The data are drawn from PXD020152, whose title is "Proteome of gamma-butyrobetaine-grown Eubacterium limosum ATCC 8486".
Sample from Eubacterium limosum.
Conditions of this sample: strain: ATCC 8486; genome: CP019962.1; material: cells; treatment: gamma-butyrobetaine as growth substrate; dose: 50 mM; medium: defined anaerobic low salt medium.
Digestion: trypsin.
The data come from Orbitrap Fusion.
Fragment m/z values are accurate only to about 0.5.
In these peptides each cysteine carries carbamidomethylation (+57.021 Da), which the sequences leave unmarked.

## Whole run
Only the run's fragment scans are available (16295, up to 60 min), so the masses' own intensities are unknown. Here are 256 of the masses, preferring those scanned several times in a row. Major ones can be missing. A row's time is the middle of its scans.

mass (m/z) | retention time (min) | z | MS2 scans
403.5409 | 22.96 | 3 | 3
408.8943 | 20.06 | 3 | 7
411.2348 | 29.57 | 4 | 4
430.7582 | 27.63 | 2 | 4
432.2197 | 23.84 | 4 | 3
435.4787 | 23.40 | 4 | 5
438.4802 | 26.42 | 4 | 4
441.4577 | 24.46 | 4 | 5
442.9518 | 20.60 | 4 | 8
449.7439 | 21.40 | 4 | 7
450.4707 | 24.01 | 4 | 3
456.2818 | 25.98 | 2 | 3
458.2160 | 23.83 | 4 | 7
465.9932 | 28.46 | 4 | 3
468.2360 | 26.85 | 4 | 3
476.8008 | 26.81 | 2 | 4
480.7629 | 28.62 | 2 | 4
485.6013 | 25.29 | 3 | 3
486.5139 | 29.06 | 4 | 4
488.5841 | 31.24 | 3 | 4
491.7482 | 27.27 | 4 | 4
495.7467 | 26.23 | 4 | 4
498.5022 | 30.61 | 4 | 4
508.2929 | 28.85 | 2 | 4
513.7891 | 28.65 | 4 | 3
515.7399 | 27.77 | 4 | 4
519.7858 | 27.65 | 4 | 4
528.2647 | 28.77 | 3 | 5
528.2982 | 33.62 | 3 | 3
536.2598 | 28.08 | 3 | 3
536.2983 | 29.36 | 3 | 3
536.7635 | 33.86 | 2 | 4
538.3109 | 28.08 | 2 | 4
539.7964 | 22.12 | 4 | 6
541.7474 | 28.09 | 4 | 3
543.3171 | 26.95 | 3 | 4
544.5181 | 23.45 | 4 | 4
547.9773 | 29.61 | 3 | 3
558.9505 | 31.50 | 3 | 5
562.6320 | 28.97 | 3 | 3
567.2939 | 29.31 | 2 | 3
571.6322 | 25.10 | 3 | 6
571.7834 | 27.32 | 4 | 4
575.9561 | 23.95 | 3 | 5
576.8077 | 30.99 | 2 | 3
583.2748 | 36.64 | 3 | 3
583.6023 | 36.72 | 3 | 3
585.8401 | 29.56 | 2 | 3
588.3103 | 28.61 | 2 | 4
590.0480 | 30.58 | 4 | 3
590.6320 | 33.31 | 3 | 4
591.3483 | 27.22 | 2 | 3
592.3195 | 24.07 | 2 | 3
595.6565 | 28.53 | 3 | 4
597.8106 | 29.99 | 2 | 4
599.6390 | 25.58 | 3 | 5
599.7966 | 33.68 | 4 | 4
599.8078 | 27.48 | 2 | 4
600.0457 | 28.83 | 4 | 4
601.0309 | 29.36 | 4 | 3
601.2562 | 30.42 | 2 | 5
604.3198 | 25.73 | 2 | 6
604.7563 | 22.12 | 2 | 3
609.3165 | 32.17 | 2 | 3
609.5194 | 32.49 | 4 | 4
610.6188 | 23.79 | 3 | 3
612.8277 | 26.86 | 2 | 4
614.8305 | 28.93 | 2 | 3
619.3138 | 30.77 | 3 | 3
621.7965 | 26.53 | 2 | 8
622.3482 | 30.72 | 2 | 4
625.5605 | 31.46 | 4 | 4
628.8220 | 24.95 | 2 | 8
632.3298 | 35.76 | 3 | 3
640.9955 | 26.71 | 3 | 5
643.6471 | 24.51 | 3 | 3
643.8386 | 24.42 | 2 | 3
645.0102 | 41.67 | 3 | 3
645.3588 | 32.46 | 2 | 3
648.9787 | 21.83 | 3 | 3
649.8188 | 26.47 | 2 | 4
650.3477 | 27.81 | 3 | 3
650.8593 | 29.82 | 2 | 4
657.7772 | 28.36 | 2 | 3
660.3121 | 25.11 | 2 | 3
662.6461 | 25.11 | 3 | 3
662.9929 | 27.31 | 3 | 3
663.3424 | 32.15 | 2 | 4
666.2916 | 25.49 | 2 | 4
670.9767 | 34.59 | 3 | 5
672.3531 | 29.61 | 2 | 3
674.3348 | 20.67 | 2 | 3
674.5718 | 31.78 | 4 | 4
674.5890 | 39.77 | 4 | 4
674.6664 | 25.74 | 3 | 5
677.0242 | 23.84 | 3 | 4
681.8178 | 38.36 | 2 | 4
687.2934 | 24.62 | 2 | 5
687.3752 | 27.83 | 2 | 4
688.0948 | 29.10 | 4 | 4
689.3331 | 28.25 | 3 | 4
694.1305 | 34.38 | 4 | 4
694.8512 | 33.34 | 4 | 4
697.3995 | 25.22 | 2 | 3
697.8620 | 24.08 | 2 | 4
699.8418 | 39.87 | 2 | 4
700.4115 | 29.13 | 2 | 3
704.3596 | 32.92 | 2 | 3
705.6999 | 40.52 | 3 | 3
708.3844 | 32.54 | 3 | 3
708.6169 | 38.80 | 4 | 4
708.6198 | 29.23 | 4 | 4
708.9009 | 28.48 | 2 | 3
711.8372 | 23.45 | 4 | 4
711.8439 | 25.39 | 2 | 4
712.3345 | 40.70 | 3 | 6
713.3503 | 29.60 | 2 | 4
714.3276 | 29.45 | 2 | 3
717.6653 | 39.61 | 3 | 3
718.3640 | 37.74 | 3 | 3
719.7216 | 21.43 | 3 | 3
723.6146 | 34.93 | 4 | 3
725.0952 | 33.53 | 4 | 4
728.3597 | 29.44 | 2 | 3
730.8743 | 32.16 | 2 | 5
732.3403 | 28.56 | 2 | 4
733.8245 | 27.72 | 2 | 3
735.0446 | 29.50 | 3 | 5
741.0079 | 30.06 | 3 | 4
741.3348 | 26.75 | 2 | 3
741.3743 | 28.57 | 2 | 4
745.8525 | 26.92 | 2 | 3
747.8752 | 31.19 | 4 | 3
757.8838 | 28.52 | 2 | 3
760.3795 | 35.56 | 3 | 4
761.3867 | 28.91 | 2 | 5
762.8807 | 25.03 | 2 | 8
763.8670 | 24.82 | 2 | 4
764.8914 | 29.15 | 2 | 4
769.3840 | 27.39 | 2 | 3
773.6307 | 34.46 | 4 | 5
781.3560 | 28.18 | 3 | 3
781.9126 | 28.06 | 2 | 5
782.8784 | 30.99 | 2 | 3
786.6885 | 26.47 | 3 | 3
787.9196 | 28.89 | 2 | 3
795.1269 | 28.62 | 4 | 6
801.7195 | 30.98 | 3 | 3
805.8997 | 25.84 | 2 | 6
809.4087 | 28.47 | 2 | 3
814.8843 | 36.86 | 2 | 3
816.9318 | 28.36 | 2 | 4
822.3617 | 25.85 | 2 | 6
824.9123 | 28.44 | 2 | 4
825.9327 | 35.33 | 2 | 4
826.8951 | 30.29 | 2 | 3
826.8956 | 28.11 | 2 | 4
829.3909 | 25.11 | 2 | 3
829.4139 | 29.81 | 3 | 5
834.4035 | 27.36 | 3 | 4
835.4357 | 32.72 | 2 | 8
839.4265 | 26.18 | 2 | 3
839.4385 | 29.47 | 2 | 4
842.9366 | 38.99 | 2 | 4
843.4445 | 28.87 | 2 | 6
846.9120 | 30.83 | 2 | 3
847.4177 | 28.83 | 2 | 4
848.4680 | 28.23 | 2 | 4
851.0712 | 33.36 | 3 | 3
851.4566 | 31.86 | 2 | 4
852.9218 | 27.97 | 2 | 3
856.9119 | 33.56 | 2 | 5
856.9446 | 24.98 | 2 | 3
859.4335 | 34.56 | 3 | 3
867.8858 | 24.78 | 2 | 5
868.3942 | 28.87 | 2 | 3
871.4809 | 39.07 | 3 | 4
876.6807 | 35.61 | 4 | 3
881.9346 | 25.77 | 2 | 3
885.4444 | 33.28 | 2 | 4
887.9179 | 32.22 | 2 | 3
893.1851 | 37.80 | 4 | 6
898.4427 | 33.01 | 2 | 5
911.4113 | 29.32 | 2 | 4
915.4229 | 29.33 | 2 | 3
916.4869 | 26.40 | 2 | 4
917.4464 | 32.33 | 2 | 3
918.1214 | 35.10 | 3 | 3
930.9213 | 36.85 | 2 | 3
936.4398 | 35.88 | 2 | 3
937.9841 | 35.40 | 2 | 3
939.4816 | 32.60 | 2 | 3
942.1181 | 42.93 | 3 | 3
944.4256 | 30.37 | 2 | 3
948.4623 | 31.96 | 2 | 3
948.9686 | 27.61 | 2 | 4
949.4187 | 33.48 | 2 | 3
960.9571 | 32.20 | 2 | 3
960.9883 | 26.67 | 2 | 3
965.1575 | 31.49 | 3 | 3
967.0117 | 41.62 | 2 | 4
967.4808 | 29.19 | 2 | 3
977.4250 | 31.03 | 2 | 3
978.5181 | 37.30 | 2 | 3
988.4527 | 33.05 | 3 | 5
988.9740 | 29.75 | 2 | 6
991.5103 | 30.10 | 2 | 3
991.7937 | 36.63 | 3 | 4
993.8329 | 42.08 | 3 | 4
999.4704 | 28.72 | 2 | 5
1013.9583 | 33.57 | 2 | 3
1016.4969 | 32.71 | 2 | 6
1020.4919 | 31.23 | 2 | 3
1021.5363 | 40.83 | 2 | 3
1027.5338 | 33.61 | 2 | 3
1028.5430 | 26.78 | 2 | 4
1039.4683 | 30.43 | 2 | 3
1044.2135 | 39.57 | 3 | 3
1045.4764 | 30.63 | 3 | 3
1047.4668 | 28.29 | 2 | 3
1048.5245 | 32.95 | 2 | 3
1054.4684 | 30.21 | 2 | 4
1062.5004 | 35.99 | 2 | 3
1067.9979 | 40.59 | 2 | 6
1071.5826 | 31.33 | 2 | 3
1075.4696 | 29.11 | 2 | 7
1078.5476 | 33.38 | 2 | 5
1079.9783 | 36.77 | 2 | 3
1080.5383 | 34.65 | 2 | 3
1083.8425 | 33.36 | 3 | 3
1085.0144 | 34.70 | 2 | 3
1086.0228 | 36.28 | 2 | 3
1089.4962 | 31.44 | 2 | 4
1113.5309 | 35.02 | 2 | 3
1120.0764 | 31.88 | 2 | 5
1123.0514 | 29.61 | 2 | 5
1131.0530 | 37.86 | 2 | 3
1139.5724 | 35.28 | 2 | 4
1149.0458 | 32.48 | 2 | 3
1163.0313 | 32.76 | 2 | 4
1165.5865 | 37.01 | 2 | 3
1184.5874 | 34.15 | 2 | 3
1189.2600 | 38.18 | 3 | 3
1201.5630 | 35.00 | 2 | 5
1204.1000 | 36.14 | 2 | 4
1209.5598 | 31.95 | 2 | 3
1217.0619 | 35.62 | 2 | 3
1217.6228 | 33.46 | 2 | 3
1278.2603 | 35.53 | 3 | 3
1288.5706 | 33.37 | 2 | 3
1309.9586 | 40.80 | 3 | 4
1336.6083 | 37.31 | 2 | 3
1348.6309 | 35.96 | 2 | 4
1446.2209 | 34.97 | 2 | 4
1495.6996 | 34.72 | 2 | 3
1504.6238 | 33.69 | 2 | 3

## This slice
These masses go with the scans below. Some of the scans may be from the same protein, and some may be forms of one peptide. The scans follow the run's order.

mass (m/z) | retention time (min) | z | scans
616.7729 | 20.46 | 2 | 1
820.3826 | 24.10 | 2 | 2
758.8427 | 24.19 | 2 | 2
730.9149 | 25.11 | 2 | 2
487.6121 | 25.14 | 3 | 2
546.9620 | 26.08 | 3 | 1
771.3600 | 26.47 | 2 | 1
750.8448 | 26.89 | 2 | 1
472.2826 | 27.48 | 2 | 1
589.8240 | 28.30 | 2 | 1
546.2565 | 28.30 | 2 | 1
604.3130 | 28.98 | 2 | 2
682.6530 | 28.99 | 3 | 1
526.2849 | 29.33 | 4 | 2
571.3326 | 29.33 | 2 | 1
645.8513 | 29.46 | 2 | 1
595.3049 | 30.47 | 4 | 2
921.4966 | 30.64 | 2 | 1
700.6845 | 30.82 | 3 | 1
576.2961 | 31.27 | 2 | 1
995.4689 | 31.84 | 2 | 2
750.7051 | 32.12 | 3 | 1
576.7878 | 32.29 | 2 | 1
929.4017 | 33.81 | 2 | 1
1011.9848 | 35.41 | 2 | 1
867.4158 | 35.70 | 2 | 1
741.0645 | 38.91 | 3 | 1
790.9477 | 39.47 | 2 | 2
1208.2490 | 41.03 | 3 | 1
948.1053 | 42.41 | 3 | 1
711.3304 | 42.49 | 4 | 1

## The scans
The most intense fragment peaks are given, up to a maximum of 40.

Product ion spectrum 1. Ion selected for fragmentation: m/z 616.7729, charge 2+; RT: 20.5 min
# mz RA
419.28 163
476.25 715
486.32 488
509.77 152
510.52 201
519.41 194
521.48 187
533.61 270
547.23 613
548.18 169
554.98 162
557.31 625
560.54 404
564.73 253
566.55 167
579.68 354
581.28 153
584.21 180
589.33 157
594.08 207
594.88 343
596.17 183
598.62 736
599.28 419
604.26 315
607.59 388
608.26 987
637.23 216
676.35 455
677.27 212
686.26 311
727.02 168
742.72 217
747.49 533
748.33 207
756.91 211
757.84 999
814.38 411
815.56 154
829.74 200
ID: DVEAAAEAGN(deam)ER (0.90)
Annotated peaks:
476.25: y4
557.31: b6
547.23: y5
747.49: y7
486.32: b5
676.35: y6
814.38: b9
607.59: parent-H2O++
686.26: b7
677.27: y6 isotope
748.33: y7 isotope
548.18: y5 isotope
419.28: y3
815.56: b9 isotope
509.77: y10++

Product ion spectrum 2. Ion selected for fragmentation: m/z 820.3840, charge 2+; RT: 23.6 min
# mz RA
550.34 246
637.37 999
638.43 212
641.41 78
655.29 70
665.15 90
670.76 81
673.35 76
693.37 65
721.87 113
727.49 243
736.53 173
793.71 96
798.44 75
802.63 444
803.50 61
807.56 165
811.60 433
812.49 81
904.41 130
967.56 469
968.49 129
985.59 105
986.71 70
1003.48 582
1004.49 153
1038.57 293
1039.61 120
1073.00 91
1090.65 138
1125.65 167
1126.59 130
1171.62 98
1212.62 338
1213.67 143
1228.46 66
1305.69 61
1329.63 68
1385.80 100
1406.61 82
ID: DALQSSACAVSSQTSK (0.99)
Annotated peaks:
637.37: y6
1003.48: b10
967.56: y9
811.60: parent-H2O++
1212.62: y12
1038.57: y10
550.34: y5
727.49: y14++
638.43: y6 isotope
736.53: y7
1125.65: y11
807.56: y8
1004.49: b10 isotope
1213.67: y12 isotope
1090.65: b11
904.41: b9
1126.59: y11 isotope
968.49: y9 isotope
1039.61: y10 isotope
985.59: b10-H2O
1406.61: b14
673.35: b7
986.71: b10-H2O isotope
655.29: b7-H2O
1305.69: b13

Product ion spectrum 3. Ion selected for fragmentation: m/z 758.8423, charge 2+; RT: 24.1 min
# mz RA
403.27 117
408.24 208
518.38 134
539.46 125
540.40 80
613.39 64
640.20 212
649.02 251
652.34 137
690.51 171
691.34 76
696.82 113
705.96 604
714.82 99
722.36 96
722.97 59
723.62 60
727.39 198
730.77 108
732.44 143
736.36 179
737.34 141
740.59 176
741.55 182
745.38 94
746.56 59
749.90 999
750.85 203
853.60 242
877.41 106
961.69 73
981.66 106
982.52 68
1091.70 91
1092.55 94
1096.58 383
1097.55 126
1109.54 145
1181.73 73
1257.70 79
ID: GYTVDQVNTMM(ox)NK (0.98)
Annotated peaks:
749.90: parent-H2O++
1096.58: y9
649.02: y11++
853.60: y7
640.20: y5
408.24: y3
736.36: y6-H2O
1109.54: b10
518.38: b5-H2O
1097.55: y9 isotope
539.46: y4
403.27: b4-H2O
730.77: y12++
877.41: b8
981.66: y8
745.38: b7-H2O
1092.55: b10-NH3
1091.70: b10-H2O
961.69: b9-NH3
982.52: y8 isotope
746.56: b7-H2O isotope

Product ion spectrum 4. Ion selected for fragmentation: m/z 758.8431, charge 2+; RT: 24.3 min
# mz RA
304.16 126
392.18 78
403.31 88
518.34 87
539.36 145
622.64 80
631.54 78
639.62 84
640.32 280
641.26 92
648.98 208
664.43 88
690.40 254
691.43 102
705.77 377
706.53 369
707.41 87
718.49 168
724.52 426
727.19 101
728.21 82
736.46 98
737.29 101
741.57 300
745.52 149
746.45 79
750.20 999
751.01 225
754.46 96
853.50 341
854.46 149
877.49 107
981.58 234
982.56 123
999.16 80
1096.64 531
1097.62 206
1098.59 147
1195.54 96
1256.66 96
Same precursor as scan 3 and at about the same time. A modification may sit on another residue here, which would move the fragments between the two sites. The peaks in common include that scan's b8, y4, y5, y7, y8, y9 and y11++.
ID: GYTVDQVNTM(ox)MNK (0.85); or GYTVDQVNTMM(ox)NK (0.15)
Annotated peaks for the leading candidate:
750.20: parent-H2O++
1096.64: y9
853.50: y7
640.32: y5
981.58: y8
648.98: y11++
1097.62: y9 isotope
745.52: b7-H2O
854.46: y7 isotope
539.36: y4
304.16: b3-H2O
982.56: y8 isotope
877.49: b8
736.46: y6-H2O
754.46: y6
1256.66: b11
1195.54: y10
641.26: y5 isotope
664.43: b6
403.31: b4-H2O
518.34: b5-H2O
392.18: y3

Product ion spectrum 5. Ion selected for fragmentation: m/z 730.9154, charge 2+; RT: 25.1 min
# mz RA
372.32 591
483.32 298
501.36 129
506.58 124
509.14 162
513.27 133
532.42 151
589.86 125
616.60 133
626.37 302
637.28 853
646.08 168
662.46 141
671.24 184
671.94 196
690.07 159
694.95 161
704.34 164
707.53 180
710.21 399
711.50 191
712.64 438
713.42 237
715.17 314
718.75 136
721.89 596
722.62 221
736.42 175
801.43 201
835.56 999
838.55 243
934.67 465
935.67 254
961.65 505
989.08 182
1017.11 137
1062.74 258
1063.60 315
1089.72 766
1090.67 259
ID: IGIDGAVVVHQPAGK (0.99)
Annotated peaks:
835.56: y8
1089.72: b11
721.89: parent-H2O++
372.32: y4
961.65: b10
934.67: y9
626.37: b7
483.32: y5-NH3
1090.67: b11 isotope
1062.74: y11
935.67: y9 isotope
707.53: b8-H2O
736.42: y7
646.08: y13++

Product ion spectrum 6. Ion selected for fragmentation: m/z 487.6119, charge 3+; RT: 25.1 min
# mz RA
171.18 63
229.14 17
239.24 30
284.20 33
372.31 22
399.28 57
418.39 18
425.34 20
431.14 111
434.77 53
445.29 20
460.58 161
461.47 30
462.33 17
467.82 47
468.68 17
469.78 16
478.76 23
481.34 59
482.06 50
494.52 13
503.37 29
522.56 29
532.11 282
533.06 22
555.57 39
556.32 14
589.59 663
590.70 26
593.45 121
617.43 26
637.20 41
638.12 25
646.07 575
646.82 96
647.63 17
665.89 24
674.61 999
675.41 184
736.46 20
The same neutral mass as scan 5, at another charge and at about the same time. The peaks in common include scan 5's y4, y7 and y13++.
ID: IGIDGAVVVHQPAGK (0.99)
Annotated peaks:
674.61: y14++
589.59: y12++
646.07: y13++
532.11: y11++
431.14: y13+++
171.18: b2
481.34: b10++
399.28: b4
467.82: y9++
284.20: b3
503.37: y10++
372.31: y4
736.46: y7

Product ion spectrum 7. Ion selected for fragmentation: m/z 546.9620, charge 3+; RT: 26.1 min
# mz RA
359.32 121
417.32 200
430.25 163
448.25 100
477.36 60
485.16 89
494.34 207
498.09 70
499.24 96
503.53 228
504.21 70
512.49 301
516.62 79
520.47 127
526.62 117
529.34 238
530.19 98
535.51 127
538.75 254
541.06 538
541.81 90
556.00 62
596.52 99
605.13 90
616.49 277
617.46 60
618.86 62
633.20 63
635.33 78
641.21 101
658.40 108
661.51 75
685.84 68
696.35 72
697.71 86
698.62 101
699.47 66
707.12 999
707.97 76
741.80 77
ID: LISCHLGNGASVAAIR (0.90)
Annotated peaks:
707.12: y14++
541.06: parent-H2O+++
512.49: b10++
616.49: y6
529.34: y5
430.25: y4
359.32: y3
641.21: b13++
448.25: b8++
596.52: b12-H2O++
530.19: y5 isotope
556.00: b11++
617.46: y6 isotope

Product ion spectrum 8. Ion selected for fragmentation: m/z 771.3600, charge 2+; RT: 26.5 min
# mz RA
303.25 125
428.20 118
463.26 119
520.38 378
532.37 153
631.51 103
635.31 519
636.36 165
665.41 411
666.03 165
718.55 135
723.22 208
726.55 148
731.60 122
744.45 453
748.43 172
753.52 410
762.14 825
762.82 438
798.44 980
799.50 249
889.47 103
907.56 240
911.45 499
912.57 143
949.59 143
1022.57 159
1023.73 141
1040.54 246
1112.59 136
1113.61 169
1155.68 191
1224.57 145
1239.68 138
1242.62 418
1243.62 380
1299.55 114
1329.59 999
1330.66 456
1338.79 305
ID: LVSSDELYDGCVGK (0.99)
Annotated peaks:
1329.59: y12
798.44: y7
762.14: parent-H2O++
635.31: y6
911.45: y8
1330.66: y12 isotope
744.45: b7
1242.62: y11
665.41: y12++
1243.62: y11 isotope
520.38: y5
1338.79: b12
799.50: y7 isotope
1040.54: y9
907.56: b8
1155.68: y10
636.36: y6 isotope
1022.57: b9
726.55: b7-H2O
1224.57: y11-H2O
912.57: y8 isotope
1239.68: b11
303.25: y3
463.26: y4
889.47: b8-H2O
631.51: b6

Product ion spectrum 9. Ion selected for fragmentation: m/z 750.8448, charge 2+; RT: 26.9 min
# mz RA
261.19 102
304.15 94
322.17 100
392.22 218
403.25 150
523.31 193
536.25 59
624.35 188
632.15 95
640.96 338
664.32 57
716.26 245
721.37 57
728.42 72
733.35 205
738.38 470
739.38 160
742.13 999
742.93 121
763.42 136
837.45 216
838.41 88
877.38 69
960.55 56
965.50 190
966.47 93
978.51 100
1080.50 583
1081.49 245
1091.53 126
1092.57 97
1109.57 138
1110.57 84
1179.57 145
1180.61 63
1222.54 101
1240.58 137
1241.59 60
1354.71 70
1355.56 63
Compared with scan 3, this peptide measures about 16.00 Da lighter. Shared peaks include scan 3's b8 and b10. Moved by the same mass: scan 3's y3 to 392.22, y4 to 523.31, y5 to 624.35, y7 to 837.45, y8 to 965.50.
ID: GYTVDQVNTMMNK (0.99)
Annotated peaks:
742.13: parent-H2O++
1080.50: y9
738.38: y6
640.96: y11++
1081.49: y9 isotope
392.22: y3
837.45: y7
523.31: y4
965.50: y8
624.35: y5
739.38: y6 isotope
403.25: b4-H2O
1179.57: y10
1109.57: b10
1240.58: b11
763.42: b7
1091.53: b10-H2O
261.19: y2
1222.54: b11-H2O
978.51: b9
322.17: b3
1092.57: b10-H2O isotope
304.15: b3-H2O
966.47: y8 isotope
838.41: y7 isotope
1110.57: b10 isotope
1354.71: b12
877.38: b8
1355.56: b12 isotope
1180.61: y10 isotope
1241.59: b11 isotope
536.25: b5
721.37: y6-NH3
664.32: b6
960.55: b9-H2O

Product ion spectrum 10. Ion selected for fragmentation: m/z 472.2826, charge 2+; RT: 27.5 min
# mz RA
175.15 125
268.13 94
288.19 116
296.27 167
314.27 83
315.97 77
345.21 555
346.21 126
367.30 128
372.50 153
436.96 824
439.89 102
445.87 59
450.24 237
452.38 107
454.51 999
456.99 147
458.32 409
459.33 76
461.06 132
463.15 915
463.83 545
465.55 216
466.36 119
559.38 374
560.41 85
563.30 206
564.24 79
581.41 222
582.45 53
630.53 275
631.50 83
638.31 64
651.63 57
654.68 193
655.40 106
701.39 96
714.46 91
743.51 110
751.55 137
ID: EAIATLGLR (0.99)
Annotated peaks:
463.15: parent-H2O++
345.21: y3
458.32: y4
559.38: y5
630.53: y6
581.41: b6-H2O
296.27: b3-H2O
372.50: y7++
367.30: b4-H2O
175.15: y1
288.19: y2
743.51: y7
560.41: y5 isotope
631.50: y6 isotope
314.27: b3
315.97: y6++
459.33: y4 isotope
638.31: b7-H2O
582.45: b6-H2O isotope

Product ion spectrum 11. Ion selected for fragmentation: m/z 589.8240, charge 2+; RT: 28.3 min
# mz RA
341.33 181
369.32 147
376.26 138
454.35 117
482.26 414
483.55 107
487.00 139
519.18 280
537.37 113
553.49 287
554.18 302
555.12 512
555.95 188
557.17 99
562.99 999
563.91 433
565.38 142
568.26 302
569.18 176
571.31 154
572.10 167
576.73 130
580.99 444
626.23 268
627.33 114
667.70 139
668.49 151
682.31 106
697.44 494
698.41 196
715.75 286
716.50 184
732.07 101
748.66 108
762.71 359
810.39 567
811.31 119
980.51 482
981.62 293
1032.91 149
ID: VVGLLAYSDNK (0.99)
Annotated peaks:
810.39: y7
697.44: y6
980.51: y9
580.99: parent-H2O++
482.26: b5
981.62: y9 isotope
553.49: b6
626.23: y5
716.50: b7
341.33: a4
369.32: b4
376.26: y3
811.31: y7 isotope
627.33: y5 isotope

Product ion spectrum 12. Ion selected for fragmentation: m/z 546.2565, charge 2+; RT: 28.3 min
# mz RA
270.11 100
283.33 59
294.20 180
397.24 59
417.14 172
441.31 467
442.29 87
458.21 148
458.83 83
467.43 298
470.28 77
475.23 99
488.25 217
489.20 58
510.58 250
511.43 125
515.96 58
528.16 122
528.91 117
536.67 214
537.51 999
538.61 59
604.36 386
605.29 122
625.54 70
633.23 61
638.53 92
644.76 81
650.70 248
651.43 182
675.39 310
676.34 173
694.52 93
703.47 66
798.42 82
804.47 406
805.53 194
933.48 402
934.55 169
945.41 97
ID: ASEEAYFFK (0.99)
Annotated peaks:
537.51: parent-H2O++
441.31: y3
804.47: y6
933.48: y7
604.36: y4
675.39: y5
467.43: y7++
488.25: b5
805.53: y6 isotope
651.43: b6
294.20: y2
676.34: y5 isotope
417.14: b4
934.55: y7 isotope
605.29: y4 isotope
270.11: b3-H2O
945.41: b8
442.29: y3 isotope
798.42: b7
470.28: b5-H2O
633.23: b6-H2O
489.20: b5 isotope

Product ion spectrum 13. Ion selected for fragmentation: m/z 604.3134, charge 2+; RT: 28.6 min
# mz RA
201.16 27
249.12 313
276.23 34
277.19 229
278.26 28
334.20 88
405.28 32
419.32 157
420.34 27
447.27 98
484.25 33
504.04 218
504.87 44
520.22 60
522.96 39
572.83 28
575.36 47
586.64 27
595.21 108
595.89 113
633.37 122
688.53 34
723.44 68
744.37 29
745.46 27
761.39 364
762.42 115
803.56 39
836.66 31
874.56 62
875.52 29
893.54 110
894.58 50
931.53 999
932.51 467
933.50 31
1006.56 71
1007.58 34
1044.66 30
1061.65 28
ID: YLGIQLDEEK (0.99)
Annotated peaks:
931.53: y8
761.39: y6
249.12: a2
277.19: b2
419.32: a4
633.37: y5
762.42: y6 isotope
595.21: parent-H2O++
447.27: b4
334.20: b3
874.56: y7
520.22: y4
575.36: b5
522.96: y9++
803.56: b7
688.53: b6
276.23: y2
405.28: y3
875.52: y7 isotope
744.37: y6-NH3
1061.65: b9

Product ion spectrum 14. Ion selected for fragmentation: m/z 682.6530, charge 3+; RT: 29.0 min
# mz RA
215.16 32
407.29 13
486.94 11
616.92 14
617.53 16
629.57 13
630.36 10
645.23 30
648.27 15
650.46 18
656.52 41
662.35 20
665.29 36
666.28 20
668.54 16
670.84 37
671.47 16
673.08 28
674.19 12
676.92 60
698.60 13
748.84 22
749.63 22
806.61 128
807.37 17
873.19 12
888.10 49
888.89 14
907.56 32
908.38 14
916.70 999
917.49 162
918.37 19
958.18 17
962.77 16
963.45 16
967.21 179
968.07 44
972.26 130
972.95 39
ID: LTGYDTYFLTGTDEHGQK (0.99)
Annotated peaks:
916.70: y16++
967.21: y17++
972.26: y9
806.61: y14++
676.92: parent-H2O+++
888.10: y15++
215.16: b2
907.56: y16-H2O++
645.23: y17+++
748.84: y13++

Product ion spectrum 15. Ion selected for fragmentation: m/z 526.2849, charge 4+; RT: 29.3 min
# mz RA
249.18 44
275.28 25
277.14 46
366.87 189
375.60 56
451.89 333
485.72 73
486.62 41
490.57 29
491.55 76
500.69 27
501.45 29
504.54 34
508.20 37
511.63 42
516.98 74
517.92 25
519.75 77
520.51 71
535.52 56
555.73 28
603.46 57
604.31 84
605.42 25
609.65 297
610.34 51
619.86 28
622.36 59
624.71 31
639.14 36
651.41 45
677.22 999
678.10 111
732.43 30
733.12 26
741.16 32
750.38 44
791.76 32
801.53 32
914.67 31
ID: YIDETQPWVLIKDPEKK (0.99)
Annotated peaks:
677.22: y11++
451.89: y11+++
609.65: y15+++
366.87: b6-H2O++
604.31: b5-H2O
622.36: b5
535.52: y9++
277.14: b2
750.38: b6
249.18: a2
741.16: y12++
801.53: b13++
914.67: b15++
501.45: y4
605.42: b5-H2O isotope
275.28: y2

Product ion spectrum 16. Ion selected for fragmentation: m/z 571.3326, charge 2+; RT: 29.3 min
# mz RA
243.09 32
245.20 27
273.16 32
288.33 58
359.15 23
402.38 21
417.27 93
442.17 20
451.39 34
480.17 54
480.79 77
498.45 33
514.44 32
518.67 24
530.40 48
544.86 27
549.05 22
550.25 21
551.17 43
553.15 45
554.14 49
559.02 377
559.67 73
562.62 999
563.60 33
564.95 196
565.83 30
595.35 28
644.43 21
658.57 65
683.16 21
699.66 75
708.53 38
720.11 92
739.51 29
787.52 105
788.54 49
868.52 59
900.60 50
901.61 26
ID: QLIEQIELR (0.99)
Annotated peaks:
562.62: parent-H2O++
787.52: y6
417.27: y3
658.57: y5
288.33: y2
900.60: y7
788.54: y6 isotope
530.40: y4
708.53: b6-NH3
595.35: b5-NH3
901.61: y7 isotope

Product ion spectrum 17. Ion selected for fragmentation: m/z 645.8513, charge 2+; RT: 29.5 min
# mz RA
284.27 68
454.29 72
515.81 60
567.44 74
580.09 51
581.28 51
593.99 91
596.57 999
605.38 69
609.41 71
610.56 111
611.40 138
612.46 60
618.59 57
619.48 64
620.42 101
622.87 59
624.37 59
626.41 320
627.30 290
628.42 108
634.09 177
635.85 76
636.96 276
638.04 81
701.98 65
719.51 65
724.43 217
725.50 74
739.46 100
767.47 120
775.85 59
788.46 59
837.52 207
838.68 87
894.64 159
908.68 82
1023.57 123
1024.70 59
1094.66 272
ID: VPADAIITEYAK (0.99)
Annotated peaks:
596.57: y11++
636.96: parent-H2O++
1094.66: y10
724.43: y6
837.52: y7
611.40: y5
1023.57: y9
838.68: y7 isotope
908.68: y8
725.50: y6 isotope
567.44: b6
454.29: b5
612.46: y5 isotope
1024.70: y9 isotope

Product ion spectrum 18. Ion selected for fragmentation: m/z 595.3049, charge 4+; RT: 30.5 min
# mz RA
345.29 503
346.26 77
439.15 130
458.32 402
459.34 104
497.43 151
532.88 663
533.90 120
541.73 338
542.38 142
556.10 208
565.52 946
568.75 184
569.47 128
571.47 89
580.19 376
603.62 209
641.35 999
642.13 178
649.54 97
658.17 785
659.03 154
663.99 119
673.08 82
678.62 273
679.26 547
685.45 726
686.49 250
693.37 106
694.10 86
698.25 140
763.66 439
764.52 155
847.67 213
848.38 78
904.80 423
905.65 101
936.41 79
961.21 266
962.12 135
ID: KMEDCSELAPLHNPANLIGIR (0.90)
Annotated peaks:
641.35: b17+++
565.52: b15+++
658.17: y12++
685.45: y6
532.88: b9++
345.29: y3
763.66: b13++
904.80: b16++
458.32: y4
541.73: b14+++
961.21: b17++
686.49: y6 isotope
847.67: b15++
603.62: b16+++
497.43: b8++
439.15: y12+++
693.37: y13++
459.34: y4 isotope
571.47: y5

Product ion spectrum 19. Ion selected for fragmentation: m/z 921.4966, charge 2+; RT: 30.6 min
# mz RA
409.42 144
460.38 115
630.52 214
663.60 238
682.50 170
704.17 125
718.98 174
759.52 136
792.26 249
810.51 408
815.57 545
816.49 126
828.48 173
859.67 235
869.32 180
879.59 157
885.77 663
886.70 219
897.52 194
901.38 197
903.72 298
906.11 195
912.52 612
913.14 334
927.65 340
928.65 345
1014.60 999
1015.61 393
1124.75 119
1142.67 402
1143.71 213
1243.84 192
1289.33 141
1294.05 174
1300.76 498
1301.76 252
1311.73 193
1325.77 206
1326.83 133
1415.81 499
ID: LVTIDGTQSPAEVAEAIK (0.99)
Annotated peaks:
1014.60: y10
912.52: parent-H2O++
815.57: y16++
1415.81: y14
1300.76: y13
810.51: b8-H2O
1142.67: y11
1015.61: y10 isotope
927.65: y9
1301.76: y13 isotope
630.52: y6
1143.71: y11 isotope
897.52: b9-H2O
1311.73: b13
1243.84: y12
828.48: b8
682.50: b7-H2O
409.42: b4-H2O
759.52: y7
1124.75: y11-H2O
460.38: y4

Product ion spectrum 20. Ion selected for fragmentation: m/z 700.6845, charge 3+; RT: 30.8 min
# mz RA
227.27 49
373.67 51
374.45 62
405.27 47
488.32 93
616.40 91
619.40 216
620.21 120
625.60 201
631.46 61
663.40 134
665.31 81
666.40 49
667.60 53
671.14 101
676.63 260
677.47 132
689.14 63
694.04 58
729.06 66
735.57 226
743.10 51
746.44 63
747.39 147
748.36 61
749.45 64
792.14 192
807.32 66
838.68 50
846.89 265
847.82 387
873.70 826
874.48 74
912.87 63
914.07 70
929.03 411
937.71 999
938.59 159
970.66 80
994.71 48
ID: LLQYIEDHPDFIQPESR (0.99)
Annotated peaks:
937.71: y15++
873.70: y14++
846.89: b14-H2O++ or b14-NH3++
735.57: y12++
625.60: y15+++
792.14: y13++
663.40: y16+++
671.14: y11++
488.32: y4
616.40: y5
631.46: b5
743.10: b12++
227.27: b2

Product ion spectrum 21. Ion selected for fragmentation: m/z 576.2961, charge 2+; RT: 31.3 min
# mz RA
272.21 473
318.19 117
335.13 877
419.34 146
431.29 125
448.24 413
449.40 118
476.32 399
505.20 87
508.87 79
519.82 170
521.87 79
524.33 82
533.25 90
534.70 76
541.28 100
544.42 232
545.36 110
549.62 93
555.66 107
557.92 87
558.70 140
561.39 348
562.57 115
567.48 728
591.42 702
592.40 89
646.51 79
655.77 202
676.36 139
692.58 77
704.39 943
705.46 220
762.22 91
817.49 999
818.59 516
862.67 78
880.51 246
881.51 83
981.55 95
ID: NGYLLDGFPR (0.99)
Annotated peaks:
817.49: y7
704.39: y6
335.13: b3
567.48: parent-H2O++
591.42: y5
818.59: y7 isotope
272.21: y2
448.24: b4
476.32: y4
561.39: b5
880.51: b8
705.46: y6 isotope
419.34: y3
676.36: b6
431.29: b4-NH3
449.40: b4 isotope
318.19: b3-NH3
562.57: b5 isotope
592.40: y5 isotope
881.51: b8 isotope

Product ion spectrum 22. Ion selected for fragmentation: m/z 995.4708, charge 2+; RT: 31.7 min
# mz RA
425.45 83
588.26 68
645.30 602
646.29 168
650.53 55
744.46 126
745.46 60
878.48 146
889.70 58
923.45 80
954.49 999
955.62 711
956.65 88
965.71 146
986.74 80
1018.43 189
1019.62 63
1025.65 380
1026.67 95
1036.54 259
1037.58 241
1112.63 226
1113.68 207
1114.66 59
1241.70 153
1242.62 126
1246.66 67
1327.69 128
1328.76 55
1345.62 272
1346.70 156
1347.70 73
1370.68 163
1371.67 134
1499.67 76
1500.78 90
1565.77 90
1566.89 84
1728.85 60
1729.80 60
ID: IDVYEEESAPLVGYYDK (0.99)
Annotated peaks:
954.49: y8
955.62: y8 isotope
645.30: y5
1025.65: y9
1345.62: b12
1036.54: b9
1112.63: y10
1018.43: b9-H2O
646.29: y5 isotope
1370.68: y12
1346.70: b12 isotope
1241.70: y11
878.48: b7
1371.67: y12 isotope
1327.69: b12-H2O
1242.62: y11 isotope
744.46: y6
1026.67: y9 isotope
1565.77: b14
1500.78: y13 isotope
1566.89: b14 isotope
425.45: y3
986.74: parent-H2O++
1499.67: y13
588.26: y4
1246.66: b11
1019.62: b9-H2O isotope
1729.80: b15 isotope
1728.85: b15
745.46: y6 isotope
1328.76: b12-H2O isotope

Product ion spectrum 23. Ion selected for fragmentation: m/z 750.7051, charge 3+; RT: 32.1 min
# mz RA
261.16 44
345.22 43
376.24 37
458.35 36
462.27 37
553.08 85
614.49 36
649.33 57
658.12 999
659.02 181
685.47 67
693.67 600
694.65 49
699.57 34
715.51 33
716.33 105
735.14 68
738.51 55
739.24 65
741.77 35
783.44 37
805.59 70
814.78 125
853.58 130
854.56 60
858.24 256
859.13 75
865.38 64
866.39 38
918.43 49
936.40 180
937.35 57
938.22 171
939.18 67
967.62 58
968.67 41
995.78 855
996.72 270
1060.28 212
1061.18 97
Relative to scan 18, the neutral mass is about 128.10 Da lighter. Recurring here: that scan's y3, y4, y6, y12++ and y13++. Moved by the same mass, divided by the ion's charge: that scan's b13++ to 699.57 (b12++ here), b15++ to 783.44 (b14++ here).
ID: MEDCSELAPLHNPANLIGIR (0.99)
Annotated peaks:
658.12: y12++
995.78: y18++
693.67: y13++
858.24: y16++
1060.28: y19++
936.40: b8
938.22: y17++
853.58: y8
814.78: y15++
553.08: y10++
805.59: y15-H2O++
685.47: y6
865.38: b7
854.56: y8 isotope
967.62: y9
937.35: b8 isotope
738.51: y7-H2O
918.43: b8-H2O
261.16: b2
345.22: y3
968.67: y9 isotope
866.39: b7 isotope
376.24: b3
783.44: b14++
458.35: y4
699.57: b12++

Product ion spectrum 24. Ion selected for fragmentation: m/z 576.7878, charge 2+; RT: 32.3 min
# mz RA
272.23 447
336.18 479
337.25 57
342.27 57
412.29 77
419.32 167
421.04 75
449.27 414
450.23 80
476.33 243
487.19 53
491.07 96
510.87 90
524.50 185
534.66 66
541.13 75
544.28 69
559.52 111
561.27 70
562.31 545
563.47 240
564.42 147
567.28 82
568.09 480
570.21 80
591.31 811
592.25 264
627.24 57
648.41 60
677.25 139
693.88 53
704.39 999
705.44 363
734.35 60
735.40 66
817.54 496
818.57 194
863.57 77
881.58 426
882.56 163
Relative to scan 21, this peptide measures about 0.98 Da heavier. The peaks in common include that scan's y2, y3, y4, y5, y6 and y7.
ID: N(deam)GYLLDGFPR (0.98)
Annotated peaks:
704.39: y6
591.31: y5
562.31: b5
817.54: y7
568.09: parent-H2O++
336.18: b3
272.23: y2
881.58: b8
449.27: b4
705.44: y6 isotope
592.25: y5 isotope
476.33: y4
563.47: b5 isotope
818.57: y7 isotope
419.32: y3
882.56: b8 isotope
677.25: b6
491.07: y8++
450.23: b4 isotope
863.57: b8-H2O
544.28: b5-H2O
734.35: b7

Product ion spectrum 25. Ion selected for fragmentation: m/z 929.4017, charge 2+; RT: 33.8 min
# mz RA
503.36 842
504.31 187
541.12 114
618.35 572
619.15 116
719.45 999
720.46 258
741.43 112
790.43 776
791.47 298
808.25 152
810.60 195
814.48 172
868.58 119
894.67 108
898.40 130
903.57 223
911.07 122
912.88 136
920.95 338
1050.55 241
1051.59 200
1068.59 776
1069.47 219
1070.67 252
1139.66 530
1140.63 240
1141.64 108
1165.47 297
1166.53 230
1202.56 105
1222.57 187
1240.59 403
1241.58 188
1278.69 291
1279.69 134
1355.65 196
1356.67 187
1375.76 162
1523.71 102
ID: DDEGYIDFLATDPACR (0.99)
Annotated peaks:
719.45: y6
503.36: y4
790.43: y7
1068.59: b9
618.35: y5
1139.66: b10
1240.59: b11
791.47: y7 isotope
1165.47: y10
1278.69: y11
720.46: y6 isotope
1050.55: y9 or b9-H2O
1140.63: b10 isotope
1166.53: y10 isotope
903.57: y8
1069.47: b9 isotope
1355.65: b12
1241.58: b11 isotope
1356.67: b12 isotope
1222.57: b11-H2O
504.31: y4 isotope
814.48: y14++
808.25: b7
1279.69: y11 isotope
619.15: y5 isotope
1523.71: b14

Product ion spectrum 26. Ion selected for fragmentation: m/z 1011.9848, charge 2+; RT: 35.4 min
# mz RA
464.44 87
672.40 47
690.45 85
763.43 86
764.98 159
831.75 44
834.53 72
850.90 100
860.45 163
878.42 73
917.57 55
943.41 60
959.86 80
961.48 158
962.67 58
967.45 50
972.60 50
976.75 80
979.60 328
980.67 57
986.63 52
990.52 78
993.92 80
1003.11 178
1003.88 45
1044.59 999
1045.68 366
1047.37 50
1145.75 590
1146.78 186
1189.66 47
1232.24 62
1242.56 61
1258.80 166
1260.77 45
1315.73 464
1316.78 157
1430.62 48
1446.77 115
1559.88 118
ID: CIDTSMGLTPLAGLEMGTR (0.99)
Annotated peaks:
1044.59: y10
1145.75: y11
1315.73: y13
1045.68: y10 isotope
979.60: b9
1146.78: y11 isotope
1003.11: parent-H2O++
1258.80: y12
860.45: b8-H2O
961.48: b9-H2O
1316.78: y13 isotope
1559.88: b15
1446.77: y14
464.44: y4
763.43: y7
690.45: b6-H2O
878.42: b8
834.53: y8
1242.56: b12-H2O
962.67: b9-H2O isotope
980.67: b9 isotope
1430.62: b14
1189.66: b11
1260.77: b12

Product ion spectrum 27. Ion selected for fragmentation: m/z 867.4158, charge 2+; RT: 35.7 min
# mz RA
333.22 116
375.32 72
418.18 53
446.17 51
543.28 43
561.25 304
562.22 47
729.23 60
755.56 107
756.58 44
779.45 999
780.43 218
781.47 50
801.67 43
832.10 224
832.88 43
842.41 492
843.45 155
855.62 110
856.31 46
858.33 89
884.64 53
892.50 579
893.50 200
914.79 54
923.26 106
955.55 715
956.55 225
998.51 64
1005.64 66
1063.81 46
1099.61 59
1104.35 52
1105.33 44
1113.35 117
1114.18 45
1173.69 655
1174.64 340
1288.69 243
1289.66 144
ID: CGDIDPAIIPFLCDK (0.90)
Annotated peaks:
779.45: y6
955.55: b9
1173.69: y10
892.50: y7
842.41: b8
1174.64: y10 isotope
561.25: b5
1288.69: y11
956.55: b9 isotope
780.43: y6 isotope
893.50: y7 isotope
843.45: b8 isotope
1289.66: y11 isotope
333.22: b3
858.33: parent-H2O++
1005.64: y8
729.23: b7
418.18: a4
446.17: b4
562.22: b5 isotope
543.28: b5-H2O

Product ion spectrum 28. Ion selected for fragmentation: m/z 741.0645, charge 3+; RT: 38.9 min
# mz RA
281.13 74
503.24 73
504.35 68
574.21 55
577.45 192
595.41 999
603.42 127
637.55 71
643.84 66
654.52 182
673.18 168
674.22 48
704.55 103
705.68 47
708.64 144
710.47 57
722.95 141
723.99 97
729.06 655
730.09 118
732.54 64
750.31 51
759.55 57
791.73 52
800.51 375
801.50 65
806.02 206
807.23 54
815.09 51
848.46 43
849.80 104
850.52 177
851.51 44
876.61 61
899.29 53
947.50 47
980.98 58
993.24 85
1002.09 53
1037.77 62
ID: ELYGEVDQIIIAATTVNTAAK as its M+1 isotope (0.90)
Annotated peaks:
800.51: b15-H2O++
806.02: y16-H2O++
673.18: b12++
708.64: b13++
603.42: y6
704.55: y7
993.24: b19-H2O++
637.55: b11++
876.61: y9
1002.09: b19++
815.09: y16++
947.50: y10
705.68: y7 isotope

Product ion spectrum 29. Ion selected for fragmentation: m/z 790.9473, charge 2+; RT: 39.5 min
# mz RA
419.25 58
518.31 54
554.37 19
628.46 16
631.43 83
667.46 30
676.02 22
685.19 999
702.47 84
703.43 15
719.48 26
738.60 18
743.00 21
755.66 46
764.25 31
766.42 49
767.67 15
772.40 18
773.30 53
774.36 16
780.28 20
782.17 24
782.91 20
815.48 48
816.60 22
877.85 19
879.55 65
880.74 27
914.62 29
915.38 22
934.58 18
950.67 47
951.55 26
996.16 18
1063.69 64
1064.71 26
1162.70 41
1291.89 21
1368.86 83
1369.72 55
ID: LVPDELVIALVEDR (0.99)
Annotated peaks:
685.19: y12++
702.47: y6
631.43: y5
1368.86: y12
879.55: b8
1063.69: b10
419.25: y3
1369.72: y12 isotope
518.31: y4
766.42: b7
815.48: y7
950.67: b9
1162.70: b11
667.46: b6
914.62: y8
880.74: b8 isotope
1064.71: b10 isotope
951.55: b9 isotope
782.17: parent-H2O++
816.60: y7 isotope
676.02: y12-H2O++
1291.89: b12
554.37: b5
703.43: y6 isotope

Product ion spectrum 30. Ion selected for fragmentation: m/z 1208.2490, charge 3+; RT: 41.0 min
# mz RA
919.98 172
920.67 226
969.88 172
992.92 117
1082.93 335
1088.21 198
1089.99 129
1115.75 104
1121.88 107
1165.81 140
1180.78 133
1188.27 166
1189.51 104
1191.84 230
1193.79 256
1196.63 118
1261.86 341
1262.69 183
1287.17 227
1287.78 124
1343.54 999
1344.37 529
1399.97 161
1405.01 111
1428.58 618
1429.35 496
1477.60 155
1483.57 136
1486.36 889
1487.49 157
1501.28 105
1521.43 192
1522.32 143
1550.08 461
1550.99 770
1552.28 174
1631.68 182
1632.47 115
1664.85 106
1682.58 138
ID: EMTYGADGIYNEDLLVSHINSDLANDLGNLLSR (0.90)
Annotated peaks:
1343.54: y24++
1428.58: y26++
1550.08: y29++
1261.86: y23++
1082.93: y20++
1088.21: y30+++
1521.43: y28++
1631.68: y30++
919.98: y17++
969.88: y18++
1399.97: y25++
1121.88: y31+++

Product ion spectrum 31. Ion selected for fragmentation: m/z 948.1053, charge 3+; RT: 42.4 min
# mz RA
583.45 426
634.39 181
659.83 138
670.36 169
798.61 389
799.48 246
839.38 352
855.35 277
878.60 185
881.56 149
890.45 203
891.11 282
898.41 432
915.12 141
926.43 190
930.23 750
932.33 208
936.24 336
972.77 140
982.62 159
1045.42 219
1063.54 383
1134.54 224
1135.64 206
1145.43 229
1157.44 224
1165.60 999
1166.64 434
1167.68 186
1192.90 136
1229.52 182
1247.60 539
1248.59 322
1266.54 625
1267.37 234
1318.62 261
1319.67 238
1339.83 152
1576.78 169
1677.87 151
ID: ESGDFDADLIALAEETPGIVEDYMNK (0.90)
Annotated peaks:
1165.60: y10
1266.54: y11
1247.60: b12
1166.64: y10 isotope
898.41: y7
583.45: y10++
798.61: y14++
1063.54: b10
839.38: b16++
1248.59: b12 isotope
855.35: y15++
1318.62: b13
1319.67: b13 isotope
1267.37: y11 isotope
1134.54: b11
1045.42: b10-H2O
932.33: b9-H2O
890.45: y16++
1229.52: b12-H2O
670.36: y5
1576.78: b15
1339.83: b25-H2O++
1677.87: b16
881.56: y16-H2O++
659.83: b13++

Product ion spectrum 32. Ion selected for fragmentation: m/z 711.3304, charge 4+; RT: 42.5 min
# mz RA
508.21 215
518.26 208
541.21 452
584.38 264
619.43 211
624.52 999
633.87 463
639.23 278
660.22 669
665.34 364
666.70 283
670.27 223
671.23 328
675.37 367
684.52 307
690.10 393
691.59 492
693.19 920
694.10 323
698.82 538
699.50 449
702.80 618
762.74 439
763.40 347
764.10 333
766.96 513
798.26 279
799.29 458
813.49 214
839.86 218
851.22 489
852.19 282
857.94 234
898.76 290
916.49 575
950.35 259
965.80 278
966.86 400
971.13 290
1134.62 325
The same neutral mass as scan 31, at another charge and at about the same time. The peaks in common include that scan's b11, b13++, b16++, y5 and y14++.
ID: ESGDFDADLIALAEETPGIVEDYMNK (0.90)
Annotated peaks:
660.22: b13++
916.49: b18++
799.29: y6
1134.62: b11
798.26: y14++
950.35: b9
670.27: y5
839.86: b16++
508.21: a5
518.26: b5-H2O

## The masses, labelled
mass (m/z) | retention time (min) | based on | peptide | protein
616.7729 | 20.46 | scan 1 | DVEAAAEAGN(deam)ER | ackA
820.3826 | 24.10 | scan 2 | DALQSSACAVSSQTSK | Flavoprotein (A0AAC9QT21)
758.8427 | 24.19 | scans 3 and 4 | GYTVDQVNTMM(ox)NK | ackA
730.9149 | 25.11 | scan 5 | IGIDGAVVVHQPAGK | ackA
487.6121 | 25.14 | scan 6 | IGIDGAVVVHQPAGK | ackA
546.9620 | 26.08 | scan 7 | LISCHLGNGASVAAIR | ackA
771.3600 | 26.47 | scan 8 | LVSSDELYDGCVGK | Flavoprotein (A0AAC9QT21)
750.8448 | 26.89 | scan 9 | GYTVDQVNTMMNK | ackA
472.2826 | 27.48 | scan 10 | EAIATLGLR | Flavoprotein (A0AAC9QT21)
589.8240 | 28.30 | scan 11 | VVGLLAYSDNK | GNAT family N-acetyltransferase (A0AAC9W237)
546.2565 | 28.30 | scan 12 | ASEEAYFFK | metG
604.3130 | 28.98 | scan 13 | YLGIQLDEEK | ackA
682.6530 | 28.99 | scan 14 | LTGYDTYFLTGTDEHGQK | metG
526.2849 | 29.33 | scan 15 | YIDETQPWVLIKDPEKK | metG
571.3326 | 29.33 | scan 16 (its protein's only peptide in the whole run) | QLIEQIELR | GntR family transcriptional regulator (A0AAC9QR96) (rests on one peptide)
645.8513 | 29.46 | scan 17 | VPADAIITEYAK | Flavoprotein (A0AAC9QT21)
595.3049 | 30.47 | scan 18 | KMEDCSELAPLHNPANLIGIR | ackA
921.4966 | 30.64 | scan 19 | LVTIDGTQSPAEVAEAIK | adk
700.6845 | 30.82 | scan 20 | LLQYIEDHPDFIQPESR | metG
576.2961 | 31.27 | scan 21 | NGYLLDGFPR | adk
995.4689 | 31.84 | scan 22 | IDVYEEESAPLVGYYDK | adk
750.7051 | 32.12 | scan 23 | MEDCSELAPLHNPANLIGIR | ackA
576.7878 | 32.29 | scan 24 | N(deam)GYLLDGFPR | adk
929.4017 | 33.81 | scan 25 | DDEGYIDFLATDPACR | GNAT family N-acetyltransferase (A0AAC9W237)
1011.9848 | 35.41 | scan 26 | CIDTSMGLTPLAGLEMGTR | ackA
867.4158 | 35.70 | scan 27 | CGDIDPAIIPFLCDK | ackA
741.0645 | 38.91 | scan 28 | ELYGEVDQIIIAATTVNTAAK as its M+1 isotope | Flavoprotein (A0AAC9QT21)
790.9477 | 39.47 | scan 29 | LVPDELVIALVEDR | adk
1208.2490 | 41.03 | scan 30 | EMTYGADGIYNEDLLVSHINSDLANDLGNLLSR | metG
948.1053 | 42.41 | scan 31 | ESGDFDADLIALAEETPGIVEDYMNK | metG
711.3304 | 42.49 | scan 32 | ESGDFDADLIALAEETPGIVEDYMNK | metG

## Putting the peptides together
- Scans 1, 3, 4, 5, 6, 7, 9, 13, 18, 23, 26 and 27: 9 peptides of Acetate kinase (ackA, A0AAC9QVB0). These scans cover residues 34-48, 112-132, 204-219, 223-269, 285-296 and 348-357 of its 396 residues.
- Scans 2, 8, 10, 17 and 28: 5 peptides of Flavoprotein (B2M23_06175, A0AAC9QT21). These scans cover residues 100-120, 188-201, 206-221 and 254-274 of its 278 residues.
- Scans 11 and 25: 2 peptides of GNAT family N-acetyltransferase (B2M23_02865, A0AAC9W237). These scans cover residues 65-75 and 114-129 of its 198 residues.
- Scans 12, 14, 15, 20, 30, 31 and 32: 6 peptides of Methionine--tRNA ligase (metG, A0AAC9QRZ1). These scans cover residues 40-57, 156-164, 172-188, 329-361, 379-404 and 424-440 of its 647 residues.
- Scans 19, 21, 22, 24 and 29: 4 peptides of Adenylate kinase (adk, A0AAC9QT25). These scans cover residues 58-71, 79-88, 172-188 and 192-209 of its 216 residues.